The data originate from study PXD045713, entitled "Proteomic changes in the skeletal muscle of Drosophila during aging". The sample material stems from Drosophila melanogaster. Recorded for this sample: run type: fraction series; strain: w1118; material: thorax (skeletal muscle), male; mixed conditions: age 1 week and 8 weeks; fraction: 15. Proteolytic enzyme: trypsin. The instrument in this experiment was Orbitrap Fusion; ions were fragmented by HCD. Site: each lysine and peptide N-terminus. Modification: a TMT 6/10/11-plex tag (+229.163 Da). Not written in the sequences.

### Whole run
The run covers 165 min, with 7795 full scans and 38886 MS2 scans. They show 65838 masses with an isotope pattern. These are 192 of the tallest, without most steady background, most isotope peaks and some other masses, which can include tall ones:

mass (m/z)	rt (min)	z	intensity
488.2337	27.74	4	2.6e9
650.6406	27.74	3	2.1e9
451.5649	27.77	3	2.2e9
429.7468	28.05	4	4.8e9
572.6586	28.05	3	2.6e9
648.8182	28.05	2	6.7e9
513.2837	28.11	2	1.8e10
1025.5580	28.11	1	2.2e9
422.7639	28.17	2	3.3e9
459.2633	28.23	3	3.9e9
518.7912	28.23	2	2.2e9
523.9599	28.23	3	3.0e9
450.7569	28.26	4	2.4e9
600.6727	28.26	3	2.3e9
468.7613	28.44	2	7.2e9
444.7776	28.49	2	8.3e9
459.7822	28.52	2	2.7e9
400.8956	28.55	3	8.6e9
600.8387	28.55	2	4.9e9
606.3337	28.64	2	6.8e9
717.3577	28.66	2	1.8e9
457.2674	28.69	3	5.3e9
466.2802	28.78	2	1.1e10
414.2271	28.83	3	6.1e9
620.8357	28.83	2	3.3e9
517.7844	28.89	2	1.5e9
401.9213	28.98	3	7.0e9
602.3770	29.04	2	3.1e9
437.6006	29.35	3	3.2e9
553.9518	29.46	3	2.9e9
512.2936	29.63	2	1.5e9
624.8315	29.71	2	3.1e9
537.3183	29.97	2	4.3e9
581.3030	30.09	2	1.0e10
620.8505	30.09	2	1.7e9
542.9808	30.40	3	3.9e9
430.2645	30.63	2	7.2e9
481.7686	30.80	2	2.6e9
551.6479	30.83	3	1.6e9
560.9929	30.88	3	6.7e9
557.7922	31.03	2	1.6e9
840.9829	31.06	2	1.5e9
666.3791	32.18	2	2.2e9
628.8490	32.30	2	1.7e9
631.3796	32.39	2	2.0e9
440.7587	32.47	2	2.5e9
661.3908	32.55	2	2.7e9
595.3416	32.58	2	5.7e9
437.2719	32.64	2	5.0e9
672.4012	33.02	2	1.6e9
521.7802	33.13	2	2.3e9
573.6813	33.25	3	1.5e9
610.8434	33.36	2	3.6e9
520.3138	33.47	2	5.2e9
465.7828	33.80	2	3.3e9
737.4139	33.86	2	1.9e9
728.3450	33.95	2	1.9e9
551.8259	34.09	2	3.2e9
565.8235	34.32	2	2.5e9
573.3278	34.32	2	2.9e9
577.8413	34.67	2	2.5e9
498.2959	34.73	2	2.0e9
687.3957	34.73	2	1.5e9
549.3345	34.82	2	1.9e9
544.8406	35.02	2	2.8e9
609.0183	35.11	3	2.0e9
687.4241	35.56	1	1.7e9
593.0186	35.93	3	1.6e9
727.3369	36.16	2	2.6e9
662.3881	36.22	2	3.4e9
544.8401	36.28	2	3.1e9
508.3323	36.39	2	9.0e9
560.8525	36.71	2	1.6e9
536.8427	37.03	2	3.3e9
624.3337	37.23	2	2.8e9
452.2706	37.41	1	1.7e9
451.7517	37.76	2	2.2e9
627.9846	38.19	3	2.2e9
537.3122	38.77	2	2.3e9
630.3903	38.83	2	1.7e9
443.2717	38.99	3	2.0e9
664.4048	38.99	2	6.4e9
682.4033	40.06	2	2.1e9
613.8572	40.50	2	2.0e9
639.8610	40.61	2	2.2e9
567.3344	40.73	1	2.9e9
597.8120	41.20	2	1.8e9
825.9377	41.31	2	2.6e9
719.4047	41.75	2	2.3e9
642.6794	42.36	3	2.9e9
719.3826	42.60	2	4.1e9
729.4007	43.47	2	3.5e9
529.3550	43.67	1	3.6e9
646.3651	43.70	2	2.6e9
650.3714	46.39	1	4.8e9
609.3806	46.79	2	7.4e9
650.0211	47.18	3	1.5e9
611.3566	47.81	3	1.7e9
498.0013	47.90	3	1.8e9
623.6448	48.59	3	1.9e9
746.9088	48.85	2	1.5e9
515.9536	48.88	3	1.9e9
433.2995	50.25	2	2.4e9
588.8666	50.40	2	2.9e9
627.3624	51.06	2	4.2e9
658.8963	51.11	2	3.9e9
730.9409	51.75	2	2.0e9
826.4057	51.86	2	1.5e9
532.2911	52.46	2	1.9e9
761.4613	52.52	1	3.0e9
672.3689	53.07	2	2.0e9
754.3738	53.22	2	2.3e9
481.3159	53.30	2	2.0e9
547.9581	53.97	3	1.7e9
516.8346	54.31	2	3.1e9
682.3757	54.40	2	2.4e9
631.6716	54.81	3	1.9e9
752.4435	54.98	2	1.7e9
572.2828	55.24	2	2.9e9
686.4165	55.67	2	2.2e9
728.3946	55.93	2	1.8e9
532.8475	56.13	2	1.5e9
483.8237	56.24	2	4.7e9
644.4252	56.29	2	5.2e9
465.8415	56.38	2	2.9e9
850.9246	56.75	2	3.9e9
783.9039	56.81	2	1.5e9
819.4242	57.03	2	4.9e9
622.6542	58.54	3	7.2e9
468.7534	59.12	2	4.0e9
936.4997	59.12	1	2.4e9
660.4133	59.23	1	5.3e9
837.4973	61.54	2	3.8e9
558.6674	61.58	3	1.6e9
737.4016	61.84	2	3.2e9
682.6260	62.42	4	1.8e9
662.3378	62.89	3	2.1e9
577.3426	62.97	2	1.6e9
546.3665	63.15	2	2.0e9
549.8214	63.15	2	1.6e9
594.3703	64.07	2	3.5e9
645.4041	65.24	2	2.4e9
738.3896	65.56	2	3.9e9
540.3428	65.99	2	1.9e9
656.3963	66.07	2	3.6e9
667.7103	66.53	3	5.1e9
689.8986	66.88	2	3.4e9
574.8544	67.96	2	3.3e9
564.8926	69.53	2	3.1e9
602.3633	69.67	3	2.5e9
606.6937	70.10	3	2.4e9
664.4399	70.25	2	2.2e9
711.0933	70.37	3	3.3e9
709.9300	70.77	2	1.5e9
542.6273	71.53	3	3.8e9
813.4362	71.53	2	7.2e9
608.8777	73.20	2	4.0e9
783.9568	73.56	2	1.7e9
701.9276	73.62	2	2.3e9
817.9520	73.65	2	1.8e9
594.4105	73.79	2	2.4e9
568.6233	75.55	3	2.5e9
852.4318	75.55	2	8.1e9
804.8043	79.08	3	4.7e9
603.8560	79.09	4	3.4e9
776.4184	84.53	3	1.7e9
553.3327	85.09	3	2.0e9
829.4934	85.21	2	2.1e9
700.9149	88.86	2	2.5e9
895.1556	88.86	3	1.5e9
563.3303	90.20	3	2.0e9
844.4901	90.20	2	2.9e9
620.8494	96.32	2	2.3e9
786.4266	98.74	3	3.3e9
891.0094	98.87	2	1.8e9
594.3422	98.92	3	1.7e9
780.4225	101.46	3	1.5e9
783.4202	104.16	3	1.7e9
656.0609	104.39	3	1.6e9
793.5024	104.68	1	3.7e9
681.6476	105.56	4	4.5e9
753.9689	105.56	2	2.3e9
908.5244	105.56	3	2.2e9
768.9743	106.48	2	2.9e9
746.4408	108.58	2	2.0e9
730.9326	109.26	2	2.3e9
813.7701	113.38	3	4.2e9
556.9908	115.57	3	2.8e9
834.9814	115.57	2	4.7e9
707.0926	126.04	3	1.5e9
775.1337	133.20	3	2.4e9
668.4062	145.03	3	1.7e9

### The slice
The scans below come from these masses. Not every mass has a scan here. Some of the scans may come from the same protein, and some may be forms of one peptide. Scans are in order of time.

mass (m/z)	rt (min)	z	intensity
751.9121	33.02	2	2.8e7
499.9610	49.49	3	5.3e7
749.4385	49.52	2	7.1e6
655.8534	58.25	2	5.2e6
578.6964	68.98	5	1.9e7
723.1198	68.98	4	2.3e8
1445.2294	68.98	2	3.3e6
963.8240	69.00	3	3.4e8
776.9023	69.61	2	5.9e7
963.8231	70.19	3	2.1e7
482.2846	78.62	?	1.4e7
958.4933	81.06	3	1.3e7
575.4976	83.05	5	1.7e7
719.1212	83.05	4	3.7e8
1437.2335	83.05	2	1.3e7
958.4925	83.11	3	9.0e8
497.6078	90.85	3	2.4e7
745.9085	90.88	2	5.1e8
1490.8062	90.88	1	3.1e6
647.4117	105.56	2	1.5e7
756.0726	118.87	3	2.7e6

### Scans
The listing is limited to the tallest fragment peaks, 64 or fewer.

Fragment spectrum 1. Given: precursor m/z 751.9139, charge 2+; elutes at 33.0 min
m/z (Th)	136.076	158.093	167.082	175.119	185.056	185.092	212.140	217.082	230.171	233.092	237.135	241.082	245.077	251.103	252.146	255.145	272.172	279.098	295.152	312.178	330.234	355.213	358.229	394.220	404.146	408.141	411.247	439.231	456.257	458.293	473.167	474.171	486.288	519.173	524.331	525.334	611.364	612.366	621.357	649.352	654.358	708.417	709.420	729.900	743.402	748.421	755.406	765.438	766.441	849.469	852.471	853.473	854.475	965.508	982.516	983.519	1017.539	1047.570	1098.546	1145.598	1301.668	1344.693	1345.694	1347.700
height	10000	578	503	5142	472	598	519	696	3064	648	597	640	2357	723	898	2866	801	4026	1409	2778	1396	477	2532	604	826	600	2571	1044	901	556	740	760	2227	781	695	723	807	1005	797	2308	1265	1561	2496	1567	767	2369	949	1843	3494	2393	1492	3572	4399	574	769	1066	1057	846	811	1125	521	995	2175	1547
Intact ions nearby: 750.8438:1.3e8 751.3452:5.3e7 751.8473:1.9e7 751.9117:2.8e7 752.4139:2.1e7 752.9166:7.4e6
Interpreted peaks:
mz,ion
175.119,y1
272.172,y2
456.257,y4
654.358,y6
755.406,y7
854.475,y8
1017.539,y9
1145.598,y10
358.229,b1
486.288,b2
649.352,b3
748.421,b4
849.469,b5
1047.570,b7
158.093,y1-NH3
255.145,y2-NH3
439.231,y4-NH3
330.234,a1
458.293,a2
621.357,a3
743.402,precursor-NH3++
167.082,internal PS-H2O
185.092,internal PS
136.076,immonium Y
230.171,intact tag
Ranked matches:
* QQYVTPTPSPR, 99%
Protein: PDGF/VEGF receptor (Pvr, Q95P10)

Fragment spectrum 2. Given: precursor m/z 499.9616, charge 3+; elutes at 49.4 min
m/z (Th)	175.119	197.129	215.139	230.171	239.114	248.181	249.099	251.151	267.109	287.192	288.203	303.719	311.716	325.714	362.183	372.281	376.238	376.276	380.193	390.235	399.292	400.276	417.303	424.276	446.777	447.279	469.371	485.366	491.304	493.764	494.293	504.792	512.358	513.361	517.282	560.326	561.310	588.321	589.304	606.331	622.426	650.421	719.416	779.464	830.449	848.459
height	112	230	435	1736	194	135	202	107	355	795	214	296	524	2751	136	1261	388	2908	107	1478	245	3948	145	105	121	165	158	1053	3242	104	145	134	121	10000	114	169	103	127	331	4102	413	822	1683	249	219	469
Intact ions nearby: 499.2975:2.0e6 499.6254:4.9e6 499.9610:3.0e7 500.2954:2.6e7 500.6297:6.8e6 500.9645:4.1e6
Interpreted peaks:
mz,ion
376.276,y1
491.304,y2
606.331,y3
719.416,y4
848.459,y5
287.192,b1
400.276,b2
513.361,b3
650.421,b4
325.714,b4++
779.464,b5
390.235,b5++
446.777,b6++
588.321,y3-H2O
589.304,y3-NH3
830.449,y5-H2O
372.281,a2
485.366,a3
622.426,a4
239.114,internal HE-CO
249.099,internal HE-H2O
251.151,internal LH
267.109,internal HE
362.183,internal LHE-H2O
380.193,internal LHE
230.171,intact tag
Ranked matches:
* GILHELDDK, 99%
Protein: RH03361p (TpnC4, Q8SZM6)

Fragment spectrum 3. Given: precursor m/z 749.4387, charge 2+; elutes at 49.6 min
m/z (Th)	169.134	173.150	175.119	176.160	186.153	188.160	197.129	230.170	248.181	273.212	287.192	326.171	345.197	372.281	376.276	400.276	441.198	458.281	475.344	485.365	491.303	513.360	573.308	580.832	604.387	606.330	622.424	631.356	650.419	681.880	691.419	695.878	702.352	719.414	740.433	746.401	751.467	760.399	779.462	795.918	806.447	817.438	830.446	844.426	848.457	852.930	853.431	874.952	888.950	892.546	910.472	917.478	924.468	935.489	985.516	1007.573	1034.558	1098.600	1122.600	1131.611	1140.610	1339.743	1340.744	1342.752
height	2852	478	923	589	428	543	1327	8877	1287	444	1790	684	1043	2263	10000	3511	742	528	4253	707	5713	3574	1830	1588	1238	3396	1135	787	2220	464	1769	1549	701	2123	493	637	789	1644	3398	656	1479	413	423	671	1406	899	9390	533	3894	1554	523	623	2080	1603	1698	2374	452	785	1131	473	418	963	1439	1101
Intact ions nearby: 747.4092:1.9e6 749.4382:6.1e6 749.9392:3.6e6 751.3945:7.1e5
Same neutral mass as scan 2, at another charge and at about the same time. Recurring here: that scan's b3, b4, b5, y1, y2, y3, y4 and y5.
Interpreted peaks:
mz,ion
376.276,y1
491.303,y2
606.330,y3
719.414,y4
848.457,y5
985.516,y6
1098.600,y7
287.192,b1
400.276,b2
513.360,b3
650.419,b4
779.462,b5
892.546,b6
1007.573,b7
1122.600,b8
830.446,y5-H2O
372.281,a2
485.365,a3
622.424,a4
751.467,a5
740.433,precursor-H2O++
230.170,intact tag
Ranked matches:
* GILHELDDK, 99%
Protein: RH03361p (TpnC4, Q8SZM6)

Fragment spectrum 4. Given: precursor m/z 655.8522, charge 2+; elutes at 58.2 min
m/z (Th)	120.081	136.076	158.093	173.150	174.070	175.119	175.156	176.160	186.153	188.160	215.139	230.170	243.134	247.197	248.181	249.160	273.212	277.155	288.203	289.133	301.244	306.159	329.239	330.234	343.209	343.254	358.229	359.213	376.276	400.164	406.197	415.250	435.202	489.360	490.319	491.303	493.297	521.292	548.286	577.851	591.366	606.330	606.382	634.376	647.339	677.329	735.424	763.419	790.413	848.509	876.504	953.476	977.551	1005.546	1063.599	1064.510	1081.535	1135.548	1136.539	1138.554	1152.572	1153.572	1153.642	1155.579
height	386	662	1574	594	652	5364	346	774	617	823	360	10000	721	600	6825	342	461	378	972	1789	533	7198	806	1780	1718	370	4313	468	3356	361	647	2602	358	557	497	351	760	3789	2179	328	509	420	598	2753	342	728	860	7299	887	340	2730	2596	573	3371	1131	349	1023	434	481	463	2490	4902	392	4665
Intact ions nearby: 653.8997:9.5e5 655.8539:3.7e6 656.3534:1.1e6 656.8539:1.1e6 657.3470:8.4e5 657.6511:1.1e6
Interpreted peaks:
mz,ion
175.119,y1
306.159,y2
435.202,y3
548.286,y4
677.329,y5
790.413,y6
953.476,y7
358.229,b1
521.292,b2
634.376,b3
763.419,b4
876.504,b5
1005.546,b6
158.093,y1-NH3
289.133,y2-NH3
330.234,a1
493.297,a2
606.382,a3
735.424,a4
848.509,a5
977.551,a6
647.339,precursor-NH3++
215.139,internal IE-CO
243.134,internal IE
249.160,internal YI-CO
277.155,internal YI
406.197,internal YIE
136.076,immonium Y
230.170,intact tag
Ranked matches:
* QYIELEMR, 99%
Protein: Serine/threonine-protein kinase Tao (Tao, Q0KHQ5)

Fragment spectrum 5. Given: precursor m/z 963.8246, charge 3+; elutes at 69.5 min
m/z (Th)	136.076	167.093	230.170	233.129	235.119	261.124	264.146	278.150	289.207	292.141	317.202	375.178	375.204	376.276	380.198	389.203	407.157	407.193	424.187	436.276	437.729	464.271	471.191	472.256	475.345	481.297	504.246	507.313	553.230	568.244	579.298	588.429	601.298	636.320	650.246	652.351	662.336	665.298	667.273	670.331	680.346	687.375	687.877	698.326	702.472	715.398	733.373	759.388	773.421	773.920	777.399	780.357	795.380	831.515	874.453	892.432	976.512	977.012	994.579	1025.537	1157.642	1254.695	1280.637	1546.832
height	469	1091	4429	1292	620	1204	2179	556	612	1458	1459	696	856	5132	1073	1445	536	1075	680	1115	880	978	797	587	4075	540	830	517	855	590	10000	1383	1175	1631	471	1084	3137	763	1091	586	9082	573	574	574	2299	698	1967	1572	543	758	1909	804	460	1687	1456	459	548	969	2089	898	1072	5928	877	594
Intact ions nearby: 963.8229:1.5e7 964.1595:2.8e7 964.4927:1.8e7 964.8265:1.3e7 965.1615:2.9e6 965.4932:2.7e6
Interpreted peaks:
mz,ion
376.276,y1
475.345,y2
588.429,y3
702.472,y4
831.515,y5
994.579,y6
1157.642,y7
1254.695,y8
773.421,y11++
317.202,b1
464.271,b2
579.298,b3
680.346,b4
777.399,b5
874.453,b6
687.375,y9-H2O++
662.336,b4-H2O
759.388,b5-H2O
1280.637,b10-CH4SO
289.207,a1
436.276,a2
652.351,a4
233.129,internal PY-CO
235.119,internal HP
261.124,internal PY
292.141,internal PGH
407.157,internal YEN
424.187,internal PYY
471.191,internal PPM(ox)E
553.230,internal PYYE
568.244,internal PPPM(ox)E
665.298,internal PPPPM(ox)E
667.273,internal PYYEN
780.357,internal PYYENI
136.076,immonium Y
230.170,intact tag
687.877,y9-H2O++ iso1
773.920,y11++ iso1
Ranked matches:
* SFDTPPPPM(ox)EPGHPYYENIVK, 99%
Protein: Phosphoglycerate mutase (Pglym78, A5XD83)

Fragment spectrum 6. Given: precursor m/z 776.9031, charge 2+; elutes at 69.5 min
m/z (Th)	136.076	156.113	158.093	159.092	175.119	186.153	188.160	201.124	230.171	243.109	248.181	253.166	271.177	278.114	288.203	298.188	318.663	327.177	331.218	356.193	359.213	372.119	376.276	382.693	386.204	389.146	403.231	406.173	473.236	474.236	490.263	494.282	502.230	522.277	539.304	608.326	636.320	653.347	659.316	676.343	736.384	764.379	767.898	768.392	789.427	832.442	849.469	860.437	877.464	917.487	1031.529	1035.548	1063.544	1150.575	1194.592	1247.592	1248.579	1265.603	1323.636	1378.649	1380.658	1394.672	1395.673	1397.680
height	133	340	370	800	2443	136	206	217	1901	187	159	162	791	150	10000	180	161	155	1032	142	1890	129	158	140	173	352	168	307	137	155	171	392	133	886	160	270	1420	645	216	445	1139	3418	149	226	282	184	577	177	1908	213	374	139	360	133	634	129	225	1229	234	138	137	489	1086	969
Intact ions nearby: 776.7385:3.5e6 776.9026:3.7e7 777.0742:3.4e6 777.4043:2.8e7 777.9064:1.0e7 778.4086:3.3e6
Interpreted peaks:
mz,ion
175.119,y1
288.203,y2
403.231,y3
490.263,y4
676.343,y5
789.427,y6
917.487,y7
1031.529,y8
1194.592,y9
359.213,b1
522.277,b2
636.320,b3
764.379,b4
877.464,b5
1063.544,b6
1150.575,b7
1265.603,b8
158.093,y1-NH3
271.177,y2-NH3
386.204,y3-NH3
473.236,y4-NH3
659.316,y5-NH3
860.437,b5-NH3
1247.592,b8-H2O
1248.579,b8-NH3
331.218,a1
494.282,a2
608.326,a3
736.384,a4
849.469,a5
1035.548,a6
767.898,precursor-H2O++
768.392,precursor-NH3++
243.109,internal NQ
278.114,internal YN
356.193,internal NQI
389.146,internal WSD
406.173,internal YNQ
502.230,internal IWSD
136.076,immonium Y
159.092,immonium W
230.171,intact tag
Ranked matches:
* EYNQIWSDIR, 99%
Protein: RE14195p (Dmel\CG6225, Q9VG44)

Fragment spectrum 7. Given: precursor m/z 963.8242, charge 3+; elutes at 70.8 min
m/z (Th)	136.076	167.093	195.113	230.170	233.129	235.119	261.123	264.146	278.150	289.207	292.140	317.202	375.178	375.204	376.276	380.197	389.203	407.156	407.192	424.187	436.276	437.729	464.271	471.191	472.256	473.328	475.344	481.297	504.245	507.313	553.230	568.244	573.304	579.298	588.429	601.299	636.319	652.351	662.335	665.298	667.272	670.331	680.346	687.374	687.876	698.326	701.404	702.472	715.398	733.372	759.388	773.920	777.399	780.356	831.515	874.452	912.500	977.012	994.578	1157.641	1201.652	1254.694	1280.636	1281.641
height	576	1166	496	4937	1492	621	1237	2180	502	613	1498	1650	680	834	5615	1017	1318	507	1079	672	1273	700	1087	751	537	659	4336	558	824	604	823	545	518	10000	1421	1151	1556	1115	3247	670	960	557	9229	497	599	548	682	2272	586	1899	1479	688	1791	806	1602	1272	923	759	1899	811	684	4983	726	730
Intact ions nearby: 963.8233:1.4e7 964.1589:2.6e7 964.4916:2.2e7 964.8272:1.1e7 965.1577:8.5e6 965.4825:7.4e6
Same precursor as scan 5. Recurring here: that scan's y1, y2, y3, y4, y5, y6, y7 and y8.
Interpreted peaks:
mz,ion
376.276,y1
475.344,y2
588.429,y3
702.472,y4
831.515,y5
994.578,y6
1157.641,y7
1254.694,y8
317.202,b1
464.271,b2
579.298,b3
680.346,b4
777.399,b5
874.452,b6
687.374,y9-H2O++
662.335,b4-H2O
759.388,b5-H2O
1280.636,b10-CH4SO
289.207,a1
436.276,a2
652.351,a4
195.113,internal PP
233.129,internal PY-CO
235.119,internal HP
261.123,internal PY
292.140,internal PGH
407.156,internal YEN
424.187,internal PYY
471.191,internal PPM(ox)E
553.230,internal PYYE
568.244,internal PPPM(ox)E
665.298,internal PPPPM(ox)E
667.272,internal PYYEN
780.356,internal PYYENI
136.076,immonium Y
230.170,intact tag
687.876,y9-H2O++ iso1
1281.641,b10-CH4SO iso1
Ranked matches:
* SFDTPPPPM(ox)EPGHPYYENIVK, 98%
Protein: Phosphoglycerate mutase (Pglym78, A5XD83)

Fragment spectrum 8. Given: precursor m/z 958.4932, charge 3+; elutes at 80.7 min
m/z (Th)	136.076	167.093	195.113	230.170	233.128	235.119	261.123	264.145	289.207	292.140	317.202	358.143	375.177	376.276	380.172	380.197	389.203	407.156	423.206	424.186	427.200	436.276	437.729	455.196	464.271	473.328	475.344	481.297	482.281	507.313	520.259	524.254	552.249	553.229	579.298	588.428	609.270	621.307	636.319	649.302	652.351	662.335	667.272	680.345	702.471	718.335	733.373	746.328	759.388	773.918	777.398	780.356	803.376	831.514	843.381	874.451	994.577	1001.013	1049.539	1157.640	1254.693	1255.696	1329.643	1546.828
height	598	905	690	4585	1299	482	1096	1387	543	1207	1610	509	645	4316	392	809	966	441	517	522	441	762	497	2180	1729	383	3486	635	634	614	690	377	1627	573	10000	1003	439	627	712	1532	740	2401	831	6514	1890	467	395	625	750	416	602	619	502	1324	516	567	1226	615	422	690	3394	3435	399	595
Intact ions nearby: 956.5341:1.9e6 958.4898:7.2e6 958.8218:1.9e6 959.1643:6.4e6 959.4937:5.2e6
Against scan 7, the neutral mass is about 15.99 Da lighter. The peaks in common include scan 7's y1, y2, y3, y4, y5, y6, y7 and y8.
Interpreted peaks:
mz,ion
376.276,y1
475.344,y2
588.428,y3
702.471,y4
831.514,y5
994.577,y6
1157.640,y7
1254.693,y8
317.202,b1
464.271,b2
579.298,b3
680.345,b4
777.398,b5
874.451,b6
662.335,b4-H2O
759.388,b5-H2O
289.207,a1
436.276,a2
652.351,a4
195.113,internal PP
233.128,internal PY-CO
235.119,internal HP
261.123,internal PY
292.140,internal PGH
358.143,internal PME
407.156,internal YEN
423.206,internal PPPM
424.186,internal PYY
455.196,internal PPME
520.259,internal PPPPM
552.249,internal PPPME
553.229,internal PYYE
609.270,internal PPMEPG
649.302,internal PPPPME
667.272,internal PYYEN
780.356,internal PYYENI
136.076,immonium Y
230.170,intact tag
1255.696,y8 iso1
Ranked matches:
* SFDTPPPPMEPGHPYYENIVK, 99%
Protein: Phosphoglycerate mutase (Pglym78, A5XD83)

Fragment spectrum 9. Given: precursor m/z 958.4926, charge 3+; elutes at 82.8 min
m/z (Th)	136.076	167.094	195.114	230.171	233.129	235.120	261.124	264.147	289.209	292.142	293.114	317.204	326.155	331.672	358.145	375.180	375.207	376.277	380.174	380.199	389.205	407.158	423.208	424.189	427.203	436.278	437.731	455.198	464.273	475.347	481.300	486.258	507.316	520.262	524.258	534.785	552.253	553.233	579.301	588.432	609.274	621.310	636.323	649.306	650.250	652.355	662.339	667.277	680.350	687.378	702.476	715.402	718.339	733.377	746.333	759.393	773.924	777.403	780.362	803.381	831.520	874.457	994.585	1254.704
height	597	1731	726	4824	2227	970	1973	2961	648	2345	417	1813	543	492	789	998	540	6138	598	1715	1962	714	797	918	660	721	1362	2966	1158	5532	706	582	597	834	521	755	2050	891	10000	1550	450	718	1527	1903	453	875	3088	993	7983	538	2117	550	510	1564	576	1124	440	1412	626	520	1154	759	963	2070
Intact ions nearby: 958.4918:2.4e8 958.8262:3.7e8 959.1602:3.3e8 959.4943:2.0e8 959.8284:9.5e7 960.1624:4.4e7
The same precursor as scan 8, but 2 min later. Recurring here: that scan's b6, y1, y2, y3, y4, y5, y6 and y8.
Interpreted peaks:
mz,ion
376.277,y1
475.347,y2
588.432,y3
702.476,y4
831.520,y5
994.585,y6
1254.704,y8
317.204,b1
464.273,b2
579.301,b3
680.350,b4
777.403,b5
874.457,b6
687.378,y9-H2O++
662.339,b4-H2O
759.393,b5-H2O
289.209,a1
436.278,a2
652.355,a4
195.114,internal PP
233.129,internal PY-CO
235.120,internal HP
261.124,internal PY
292.142,internal PGH
293.114,internal YE
326.155,internal PPM
358.145,internal PME
407.158,internal YEN
423.208,internal PPPM
424.189,internal PYY
455.198,internal PPME
520.262,internal PPPPM
552.253,internal PPPME
553.233,internal PYYE
609.274,internal PPMEPG
649.306,internal PPPPME
667.277,internal PYYEN
780.362,internal PYYENI
136.076,immonium Y
230.171,intact tag
Ranked matches:
* SFDTPPPPMEPGHPYYENIVK, 99%
Protein: Phosphoglycerate mutase (Pglym78, A5XD83)

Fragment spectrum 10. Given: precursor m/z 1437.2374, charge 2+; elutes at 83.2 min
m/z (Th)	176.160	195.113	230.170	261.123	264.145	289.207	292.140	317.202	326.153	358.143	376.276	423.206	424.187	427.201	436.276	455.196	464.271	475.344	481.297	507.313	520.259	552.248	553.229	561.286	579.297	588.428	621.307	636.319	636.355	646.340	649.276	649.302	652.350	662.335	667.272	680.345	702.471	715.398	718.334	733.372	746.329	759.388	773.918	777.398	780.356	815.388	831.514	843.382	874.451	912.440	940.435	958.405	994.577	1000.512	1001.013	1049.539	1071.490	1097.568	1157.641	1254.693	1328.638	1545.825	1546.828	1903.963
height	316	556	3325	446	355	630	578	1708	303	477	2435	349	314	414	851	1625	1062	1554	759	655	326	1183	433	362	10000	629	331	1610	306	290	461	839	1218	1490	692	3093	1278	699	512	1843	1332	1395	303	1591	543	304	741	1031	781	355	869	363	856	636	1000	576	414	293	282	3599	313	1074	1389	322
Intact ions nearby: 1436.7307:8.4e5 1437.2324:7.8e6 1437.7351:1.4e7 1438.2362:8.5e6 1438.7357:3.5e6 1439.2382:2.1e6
The same neutral mass as scan 8, at another charge, but 2 min later. Recurring here: that scan's y1, y2, y3, y4, y5, y6, y7 and y8.
Interpreted peaks:
mz,ion
376.276,y1
475.344,y2
588.428,y3
702.471,y4
831.514,y5
994.577,y6
1157.641,y7
1254.693,y8
1545.825,y11
1000.512,y15++
1097.568,y17++
317.202,b1
464.271,b2
579.297,b3
680.345,b4
777.398,b5
874.451,b6
1328.638,b10
561.286,b3-H2O
662.335,b4-H2O
759.388,b5-H2O
289.207,a1
436.276,a2
652.350,a4
195.113,internal PP
261.123,internal PY
292.140,internal PGH
326.153,internal PPM
358.143,internal PME
423.206,internal PPPM
424.187,internal PYY
455.196,internal PPME
520.259,internal PPPPM
552.248,internal PPPME
553.229,internal PYYE
649.276,internal PMEPGH
649.302,internal PPPPME
667.272,internal PYYEN
780.356,internal PYYENI
230.170,intact tag
1001.013,y15++ iso1
1546.828,y11 iso1
Ranked matches:
* SFDTPPPPMEPGHPYYENIVK, 99%
Protein: Phosphoglycerate mutase (Pglym78, A5XD83)

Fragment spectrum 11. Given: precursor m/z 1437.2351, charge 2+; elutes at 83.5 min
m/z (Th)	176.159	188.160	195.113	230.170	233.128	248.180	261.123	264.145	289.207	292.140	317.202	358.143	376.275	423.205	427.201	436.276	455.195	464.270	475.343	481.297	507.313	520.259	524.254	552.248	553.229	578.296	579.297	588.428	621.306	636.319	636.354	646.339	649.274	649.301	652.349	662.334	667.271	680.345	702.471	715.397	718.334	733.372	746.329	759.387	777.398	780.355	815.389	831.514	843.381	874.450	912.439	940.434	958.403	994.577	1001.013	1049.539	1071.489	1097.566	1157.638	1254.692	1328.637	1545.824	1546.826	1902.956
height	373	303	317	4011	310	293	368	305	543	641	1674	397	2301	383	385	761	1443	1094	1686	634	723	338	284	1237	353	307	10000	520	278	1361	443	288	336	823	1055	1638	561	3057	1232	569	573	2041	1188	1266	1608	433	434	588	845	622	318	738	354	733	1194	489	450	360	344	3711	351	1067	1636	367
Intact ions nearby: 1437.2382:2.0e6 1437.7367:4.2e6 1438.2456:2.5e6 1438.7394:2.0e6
The same neutral mass as scan 9, at another charge. Shared peaks include that scan's b6, y1, y2, y3, y4, y5, y6 and y8.
Interpreted peaks:
mz,ion
376.275,y1
475.343,y2
588.428,y3
702.471,y4
831.514,y5
994.577,y6
1157.638,y7
1254.692,y8
1545.824,y11
1902.956,y14
1097.566,y17++
317.202,b1
464.270,b2
579.297,b3
680.345,b4
777.398,b5
874.450,b6
1328.637,b10
662.334,b4-H2O
759.387,b5-H2O
289.207,a1
436.276,a2
652.349,a4
195.113,internal PP
233.128,internal PY-CO
261.123,internal PY
292.140,internal PGH
358.143,internal PME
423.205,internal PPPM
455.195,internal PPME
520.259,internal PPPPM
552.248,internal PPPME
553.229,internal PYYE
649.274,internal PMEPGH
649.301,internal PPPPME
667.271,internal PYYEN
780.355,internal PYYENI
230.170,intact tag
1546.826,y11 iso1
Ranked matches:
* SFDTPPPPMEPGHPYYENIVK, 99%
Protein: Phosphoglycerate mutase (Pglym78, A5XD83)

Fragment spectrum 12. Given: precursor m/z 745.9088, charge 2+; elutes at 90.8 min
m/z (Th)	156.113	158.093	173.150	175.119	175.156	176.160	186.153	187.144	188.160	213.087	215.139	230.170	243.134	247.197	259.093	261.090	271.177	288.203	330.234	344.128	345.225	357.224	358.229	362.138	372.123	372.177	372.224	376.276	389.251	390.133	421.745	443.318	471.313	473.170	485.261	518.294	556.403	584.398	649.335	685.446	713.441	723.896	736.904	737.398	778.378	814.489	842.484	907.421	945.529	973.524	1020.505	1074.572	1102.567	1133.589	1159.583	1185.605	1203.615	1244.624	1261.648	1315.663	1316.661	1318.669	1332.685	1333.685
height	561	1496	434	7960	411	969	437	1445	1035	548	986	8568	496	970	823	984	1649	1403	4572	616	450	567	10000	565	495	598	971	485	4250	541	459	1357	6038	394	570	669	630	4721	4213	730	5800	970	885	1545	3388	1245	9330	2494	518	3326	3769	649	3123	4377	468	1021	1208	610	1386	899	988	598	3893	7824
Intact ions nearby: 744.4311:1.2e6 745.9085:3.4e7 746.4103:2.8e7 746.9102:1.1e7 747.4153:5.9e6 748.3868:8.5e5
Interpreted peaks:
mz,ion
175.119,y1
288.203,y2
389.251,y3
518.294,y4
649.335,y5
778.378,y6
907.421,y7
1020.505,y8
1133.589,y9
358.229,b1
471.313,b2
584.398,b3
713.441,b4
842.484,b5
973.524,b6
1102.567,b7
1203.615,b8
158.093,y1-NH3
271.177,y2-NH3
372.224,y3-NH3
1185.605,b8-H2O
330.234,a1
443.318,a2
556.403,a3
685.446,a4
814.489,a5
945.529,a6
1074.572,a7
736.904,precursor-H2O++
737.398,precursor-NH3++
187.144,internal TL-CO
215.139,internal TL
243.134,internal LE
259.093,internal EE
261.090,internal EM
344.128,internal MET-H2O
362.138,internal MET
372.123,internal EEM-H2O
372.177,internal LEE
390.133,internal EEM
485.261,internal LLEE
230.170,intact tag
Ranked matches:
* QLLEEMETLR, 99%
Protein: RH45712p (dokb, Q9VU75)

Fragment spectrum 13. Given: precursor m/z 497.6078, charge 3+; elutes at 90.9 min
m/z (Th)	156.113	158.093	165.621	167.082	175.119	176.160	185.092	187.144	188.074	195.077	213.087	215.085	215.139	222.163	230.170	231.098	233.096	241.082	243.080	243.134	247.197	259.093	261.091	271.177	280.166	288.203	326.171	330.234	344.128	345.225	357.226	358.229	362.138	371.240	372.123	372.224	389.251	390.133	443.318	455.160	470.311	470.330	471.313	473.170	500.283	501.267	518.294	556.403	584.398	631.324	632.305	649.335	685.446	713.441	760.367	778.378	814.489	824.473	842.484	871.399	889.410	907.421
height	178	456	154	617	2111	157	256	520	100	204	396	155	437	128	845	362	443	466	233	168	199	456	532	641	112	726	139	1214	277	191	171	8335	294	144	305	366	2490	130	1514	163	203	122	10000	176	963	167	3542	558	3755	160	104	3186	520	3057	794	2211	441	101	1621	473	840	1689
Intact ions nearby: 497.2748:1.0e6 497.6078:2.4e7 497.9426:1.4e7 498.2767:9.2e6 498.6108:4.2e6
Same neutral mass as scan 12, at another charge and at about the same time. Recurring here: scan 12's b5, y1, y2, y3, y4, y5, y6 and y7.
Interpreted peaks:
mz,ion
175.119,y1
288.203,y2
389.251,y3
518.294,y4
649.335,y5
778.378,y6
907.421,y7
358.229,b1
471.313,b2
584.398,b3
713.441,b4
842.484,b5
158.093,y1-NH3
271.177,y2-NH3
371.240,y3-H2O
372.224,y3-NH3
500.283,y4-H2O
501.267,y4-NH3
631.324,y5-H2O
632.305,y5-NH3
760.367,y6-H2O
889.410,y7-H2O
824.473,b5-H2O
330.234,a1
443.318,a2
556.403,a3
685.446,a4
814.489,a5
187.144,internal TL-CO
213.087,internal ET-H2O
215.139,internal TL
231.098,internal ET
233.096,internal EM-CO
241.082,internal EE-H2O
243.080,internal EM-H2O
243.134,internal LE
259.093,internal EE
261.091,internal EM
344.128,internal MET-H2O
362.138,internal MET
372.123,internal EEM-H2O
390.133,internal EEM
230.170,intact tag
Ranked matches:
* QLLEEMETLR, 99%
Protein: RH45712p (dokb, Q9VU75)

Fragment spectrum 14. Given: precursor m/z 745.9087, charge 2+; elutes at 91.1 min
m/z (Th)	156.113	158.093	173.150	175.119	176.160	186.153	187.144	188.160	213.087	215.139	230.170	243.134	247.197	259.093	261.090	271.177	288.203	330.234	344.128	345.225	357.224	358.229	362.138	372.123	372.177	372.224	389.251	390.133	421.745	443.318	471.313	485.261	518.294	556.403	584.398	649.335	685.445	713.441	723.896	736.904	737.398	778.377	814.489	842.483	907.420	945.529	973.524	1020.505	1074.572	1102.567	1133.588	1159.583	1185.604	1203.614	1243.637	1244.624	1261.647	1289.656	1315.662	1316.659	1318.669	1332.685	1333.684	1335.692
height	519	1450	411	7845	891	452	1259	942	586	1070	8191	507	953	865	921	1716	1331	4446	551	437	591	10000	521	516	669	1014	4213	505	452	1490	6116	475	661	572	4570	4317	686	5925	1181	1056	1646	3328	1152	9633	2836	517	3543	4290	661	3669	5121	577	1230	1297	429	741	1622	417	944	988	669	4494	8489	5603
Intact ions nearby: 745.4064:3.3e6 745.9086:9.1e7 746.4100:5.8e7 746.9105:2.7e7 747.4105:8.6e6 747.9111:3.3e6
Same precursor as scan 12 and at about the same time. The peaks in common include that scan's y2, y3, y4, y5, y6, y7, y8 and y9.
Interpreted peaks:
mz,ion
175.119,y1
288.203,y2
389.251,y3
518.294,y4
649.335,y5
778.377,y6
907.420,y7
1020.505,y8
1133.588,y9
358.229,b1
471.313,b2
584.398,b3
713.441,b4
842.483,b5
973.524,b6
1102.567,b7
1203.614,b8
158.093,y1-NH3
271.177,y2-NH3
372.224,y3-NH3
1185.604,b8-H2O
330.234,a1
443.318,a2
556.403,a3
685.445,a4
814.489,a5
945.529,a6
1074.572,a7
736.904,precursor-H2O++
737.398,precursor-NH3++
187.144,internal TL-CO
215.139,internal TL
243.134,internal LE
259.093,internal EE
261.090,internal EM
344.128,internal MET-H2O
362.138,internal MET
372.123,internal EEM-H2O
372.177,internal LEE
390.133,internal EEM
485.261,internal LLEE
230.170,intact tag
Ranked matches:
* QLLEEMETLR, 99%
Protein: RH45712p (dokb, Q9VU75)

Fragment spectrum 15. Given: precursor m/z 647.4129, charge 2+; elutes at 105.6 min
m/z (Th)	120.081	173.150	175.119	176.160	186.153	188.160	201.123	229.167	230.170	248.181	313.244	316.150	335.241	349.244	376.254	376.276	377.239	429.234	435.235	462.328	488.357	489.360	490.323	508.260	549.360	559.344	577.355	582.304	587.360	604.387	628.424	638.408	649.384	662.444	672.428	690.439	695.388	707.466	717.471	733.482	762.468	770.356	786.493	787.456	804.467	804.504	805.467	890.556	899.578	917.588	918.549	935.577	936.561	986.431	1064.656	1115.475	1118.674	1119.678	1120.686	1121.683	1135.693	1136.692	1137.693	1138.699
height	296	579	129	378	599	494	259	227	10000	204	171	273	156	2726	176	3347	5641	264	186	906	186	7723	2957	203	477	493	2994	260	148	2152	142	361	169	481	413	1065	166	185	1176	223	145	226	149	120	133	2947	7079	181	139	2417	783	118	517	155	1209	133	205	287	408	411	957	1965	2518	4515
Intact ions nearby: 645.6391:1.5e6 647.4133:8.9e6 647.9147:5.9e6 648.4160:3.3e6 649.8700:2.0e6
Interpreted peaks:
mz,ion
376.276,y1
489.360,y2
604.387,y3
717.471,y4
804.504,y5
917.588,y6
377.239,b1
490.323,b2
577.355,b3
690.439,b4
805.467,b5
918.549,b6
587.360,y3-NH3
786.493,y5-H2O
899.578,y6-H2O
559.344,b3-H2O
672.428,b4-H2O
787.456,b5-H2O
349.244,a1
462.328,a2
549.360,a3
662.444,a4
890.556,a6
638.408,precursor-H2O++
201.123,internal LS
316.150,internal SLD
429.234,internal LSLD
120.081,immonium F
230.170,intact tag
Ranked matches:
* FLSLDLK, 60%

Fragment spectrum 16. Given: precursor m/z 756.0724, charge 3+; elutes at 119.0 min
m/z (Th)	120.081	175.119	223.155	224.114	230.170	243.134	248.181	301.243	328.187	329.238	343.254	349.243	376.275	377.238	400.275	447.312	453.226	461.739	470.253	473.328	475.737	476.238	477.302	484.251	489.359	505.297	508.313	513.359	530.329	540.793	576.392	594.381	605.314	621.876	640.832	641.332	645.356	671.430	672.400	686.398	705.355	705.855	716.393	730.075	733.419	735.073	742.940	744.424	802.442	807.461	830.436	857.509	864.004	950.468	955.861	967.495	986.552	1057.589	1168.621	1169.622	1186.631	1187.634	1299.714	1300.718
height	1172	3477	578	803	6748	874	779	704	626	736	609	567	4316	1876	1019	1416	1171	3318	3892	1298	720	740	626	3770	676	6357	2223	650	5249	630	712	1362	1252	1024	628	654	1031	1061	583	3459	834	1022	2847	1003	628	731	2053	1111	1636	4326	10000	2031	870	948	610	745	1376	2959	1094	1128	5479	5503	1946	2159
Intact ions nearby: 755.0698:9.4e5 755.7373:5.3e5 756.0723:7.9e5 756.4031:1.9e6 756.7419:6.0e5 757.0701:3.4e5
Interpreted peaks:
mz,ion
175.119,y1
530.329,y4
645.356,y5
744.424,y6
857.509,y7
986.552,y8
1057.589,y9
1186.631,y10
1299.714,y11
377.238,b1
505.297,b2
716.393,b4
830.436,b5
967.495,b6
484.251,b6++
540.793,b7++
605.314,b8++
640.832,b9++
705.355,b10++
1168.621,y10-H2O
950.468,b6-NH3
475.737,b6-NH3++
349.243,a1
477.302,a2
802.442,a5
243.134,internal IE
328.187,internal LVD
120.081,immonium F
230.170,intact tag
476.238,b6-NH3++ iso1
641.332,b9++ iso1
705.855,b10++ iso1
1169.622,y10-H2O iso1
1187.634,y10 iso1
1300.718,y11 iso1
Ranked matches:
* FQPNNHIEAELVDILER, 99%
Protein: Katanin p60 ATPase-containing subunit A1 (Kat60, A0A0B4KFL3)

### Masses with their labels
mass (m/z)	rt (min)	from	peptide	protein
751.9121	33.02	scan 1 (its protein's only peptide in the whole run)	QQYVTPTPSPR	Pvr (rests on one peptide)
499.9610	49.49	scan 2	GILHELDDK	TpnC4
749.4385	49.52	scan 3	GILHELDDK	TpnC4
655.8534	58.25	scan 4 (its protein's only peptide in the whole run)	QYIELEMR	Tao (rests on one peptide)
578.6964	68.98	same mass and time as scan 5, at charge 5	SFDTPPPPM(ox)EPGHPYYENIVK	Pglym78
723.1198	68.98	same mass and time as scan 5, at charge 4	SFDTPPPPM(ox)EPGHPYYENIVK	Pglym78
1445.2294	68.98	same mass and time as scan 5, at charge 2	SFDTPPPPM(ox)EPGHPYYENIVK	Pglym78
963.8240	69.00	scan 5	SFDTPPPPM(ox)EPGHPYYENIVK	Pglym78
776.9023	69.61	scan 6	EYNQIWSDIR	RE14195p (Q9VG44)
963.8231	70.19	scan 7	SFDTPPPPM(ox)EPGHPYYENIVK	Pglym78
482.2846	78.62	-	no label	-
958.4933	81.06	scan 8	SFDTPPPPMEPGHPYYENIVK	Pglym78
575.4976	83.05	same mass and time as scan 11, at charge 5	SFDTPPPPMEPGHPYYENIVK	Pglym78
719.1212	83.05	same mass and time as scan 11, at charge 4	SFDTPPPPMEPGHPYYENIVK	Pglym78
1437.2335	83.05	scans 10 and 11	SFDTPPPPMEPGHPYYENIVK	Pglym78
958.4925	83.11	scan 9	SFDTPPPPMEPGHPYYENIVK	Pglym78
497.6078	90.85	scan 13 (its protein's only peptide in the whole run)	QLLEEMETLR	dokb (rests on one peptide)
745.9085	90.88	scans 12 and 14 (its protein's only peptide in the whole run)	QLLEEMETLR	dokb (rests on one peptide)
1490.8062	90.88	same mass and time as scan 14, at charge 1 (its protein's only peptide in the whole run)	QLLEEMETLR	dokb (rests on one peptide)
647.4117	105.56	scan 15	FLSLDLK (uncertain)	-
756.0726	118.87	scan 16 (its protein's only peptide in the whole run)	FQPNNHIEAELVDILER	Kat60 (rests on one peptide)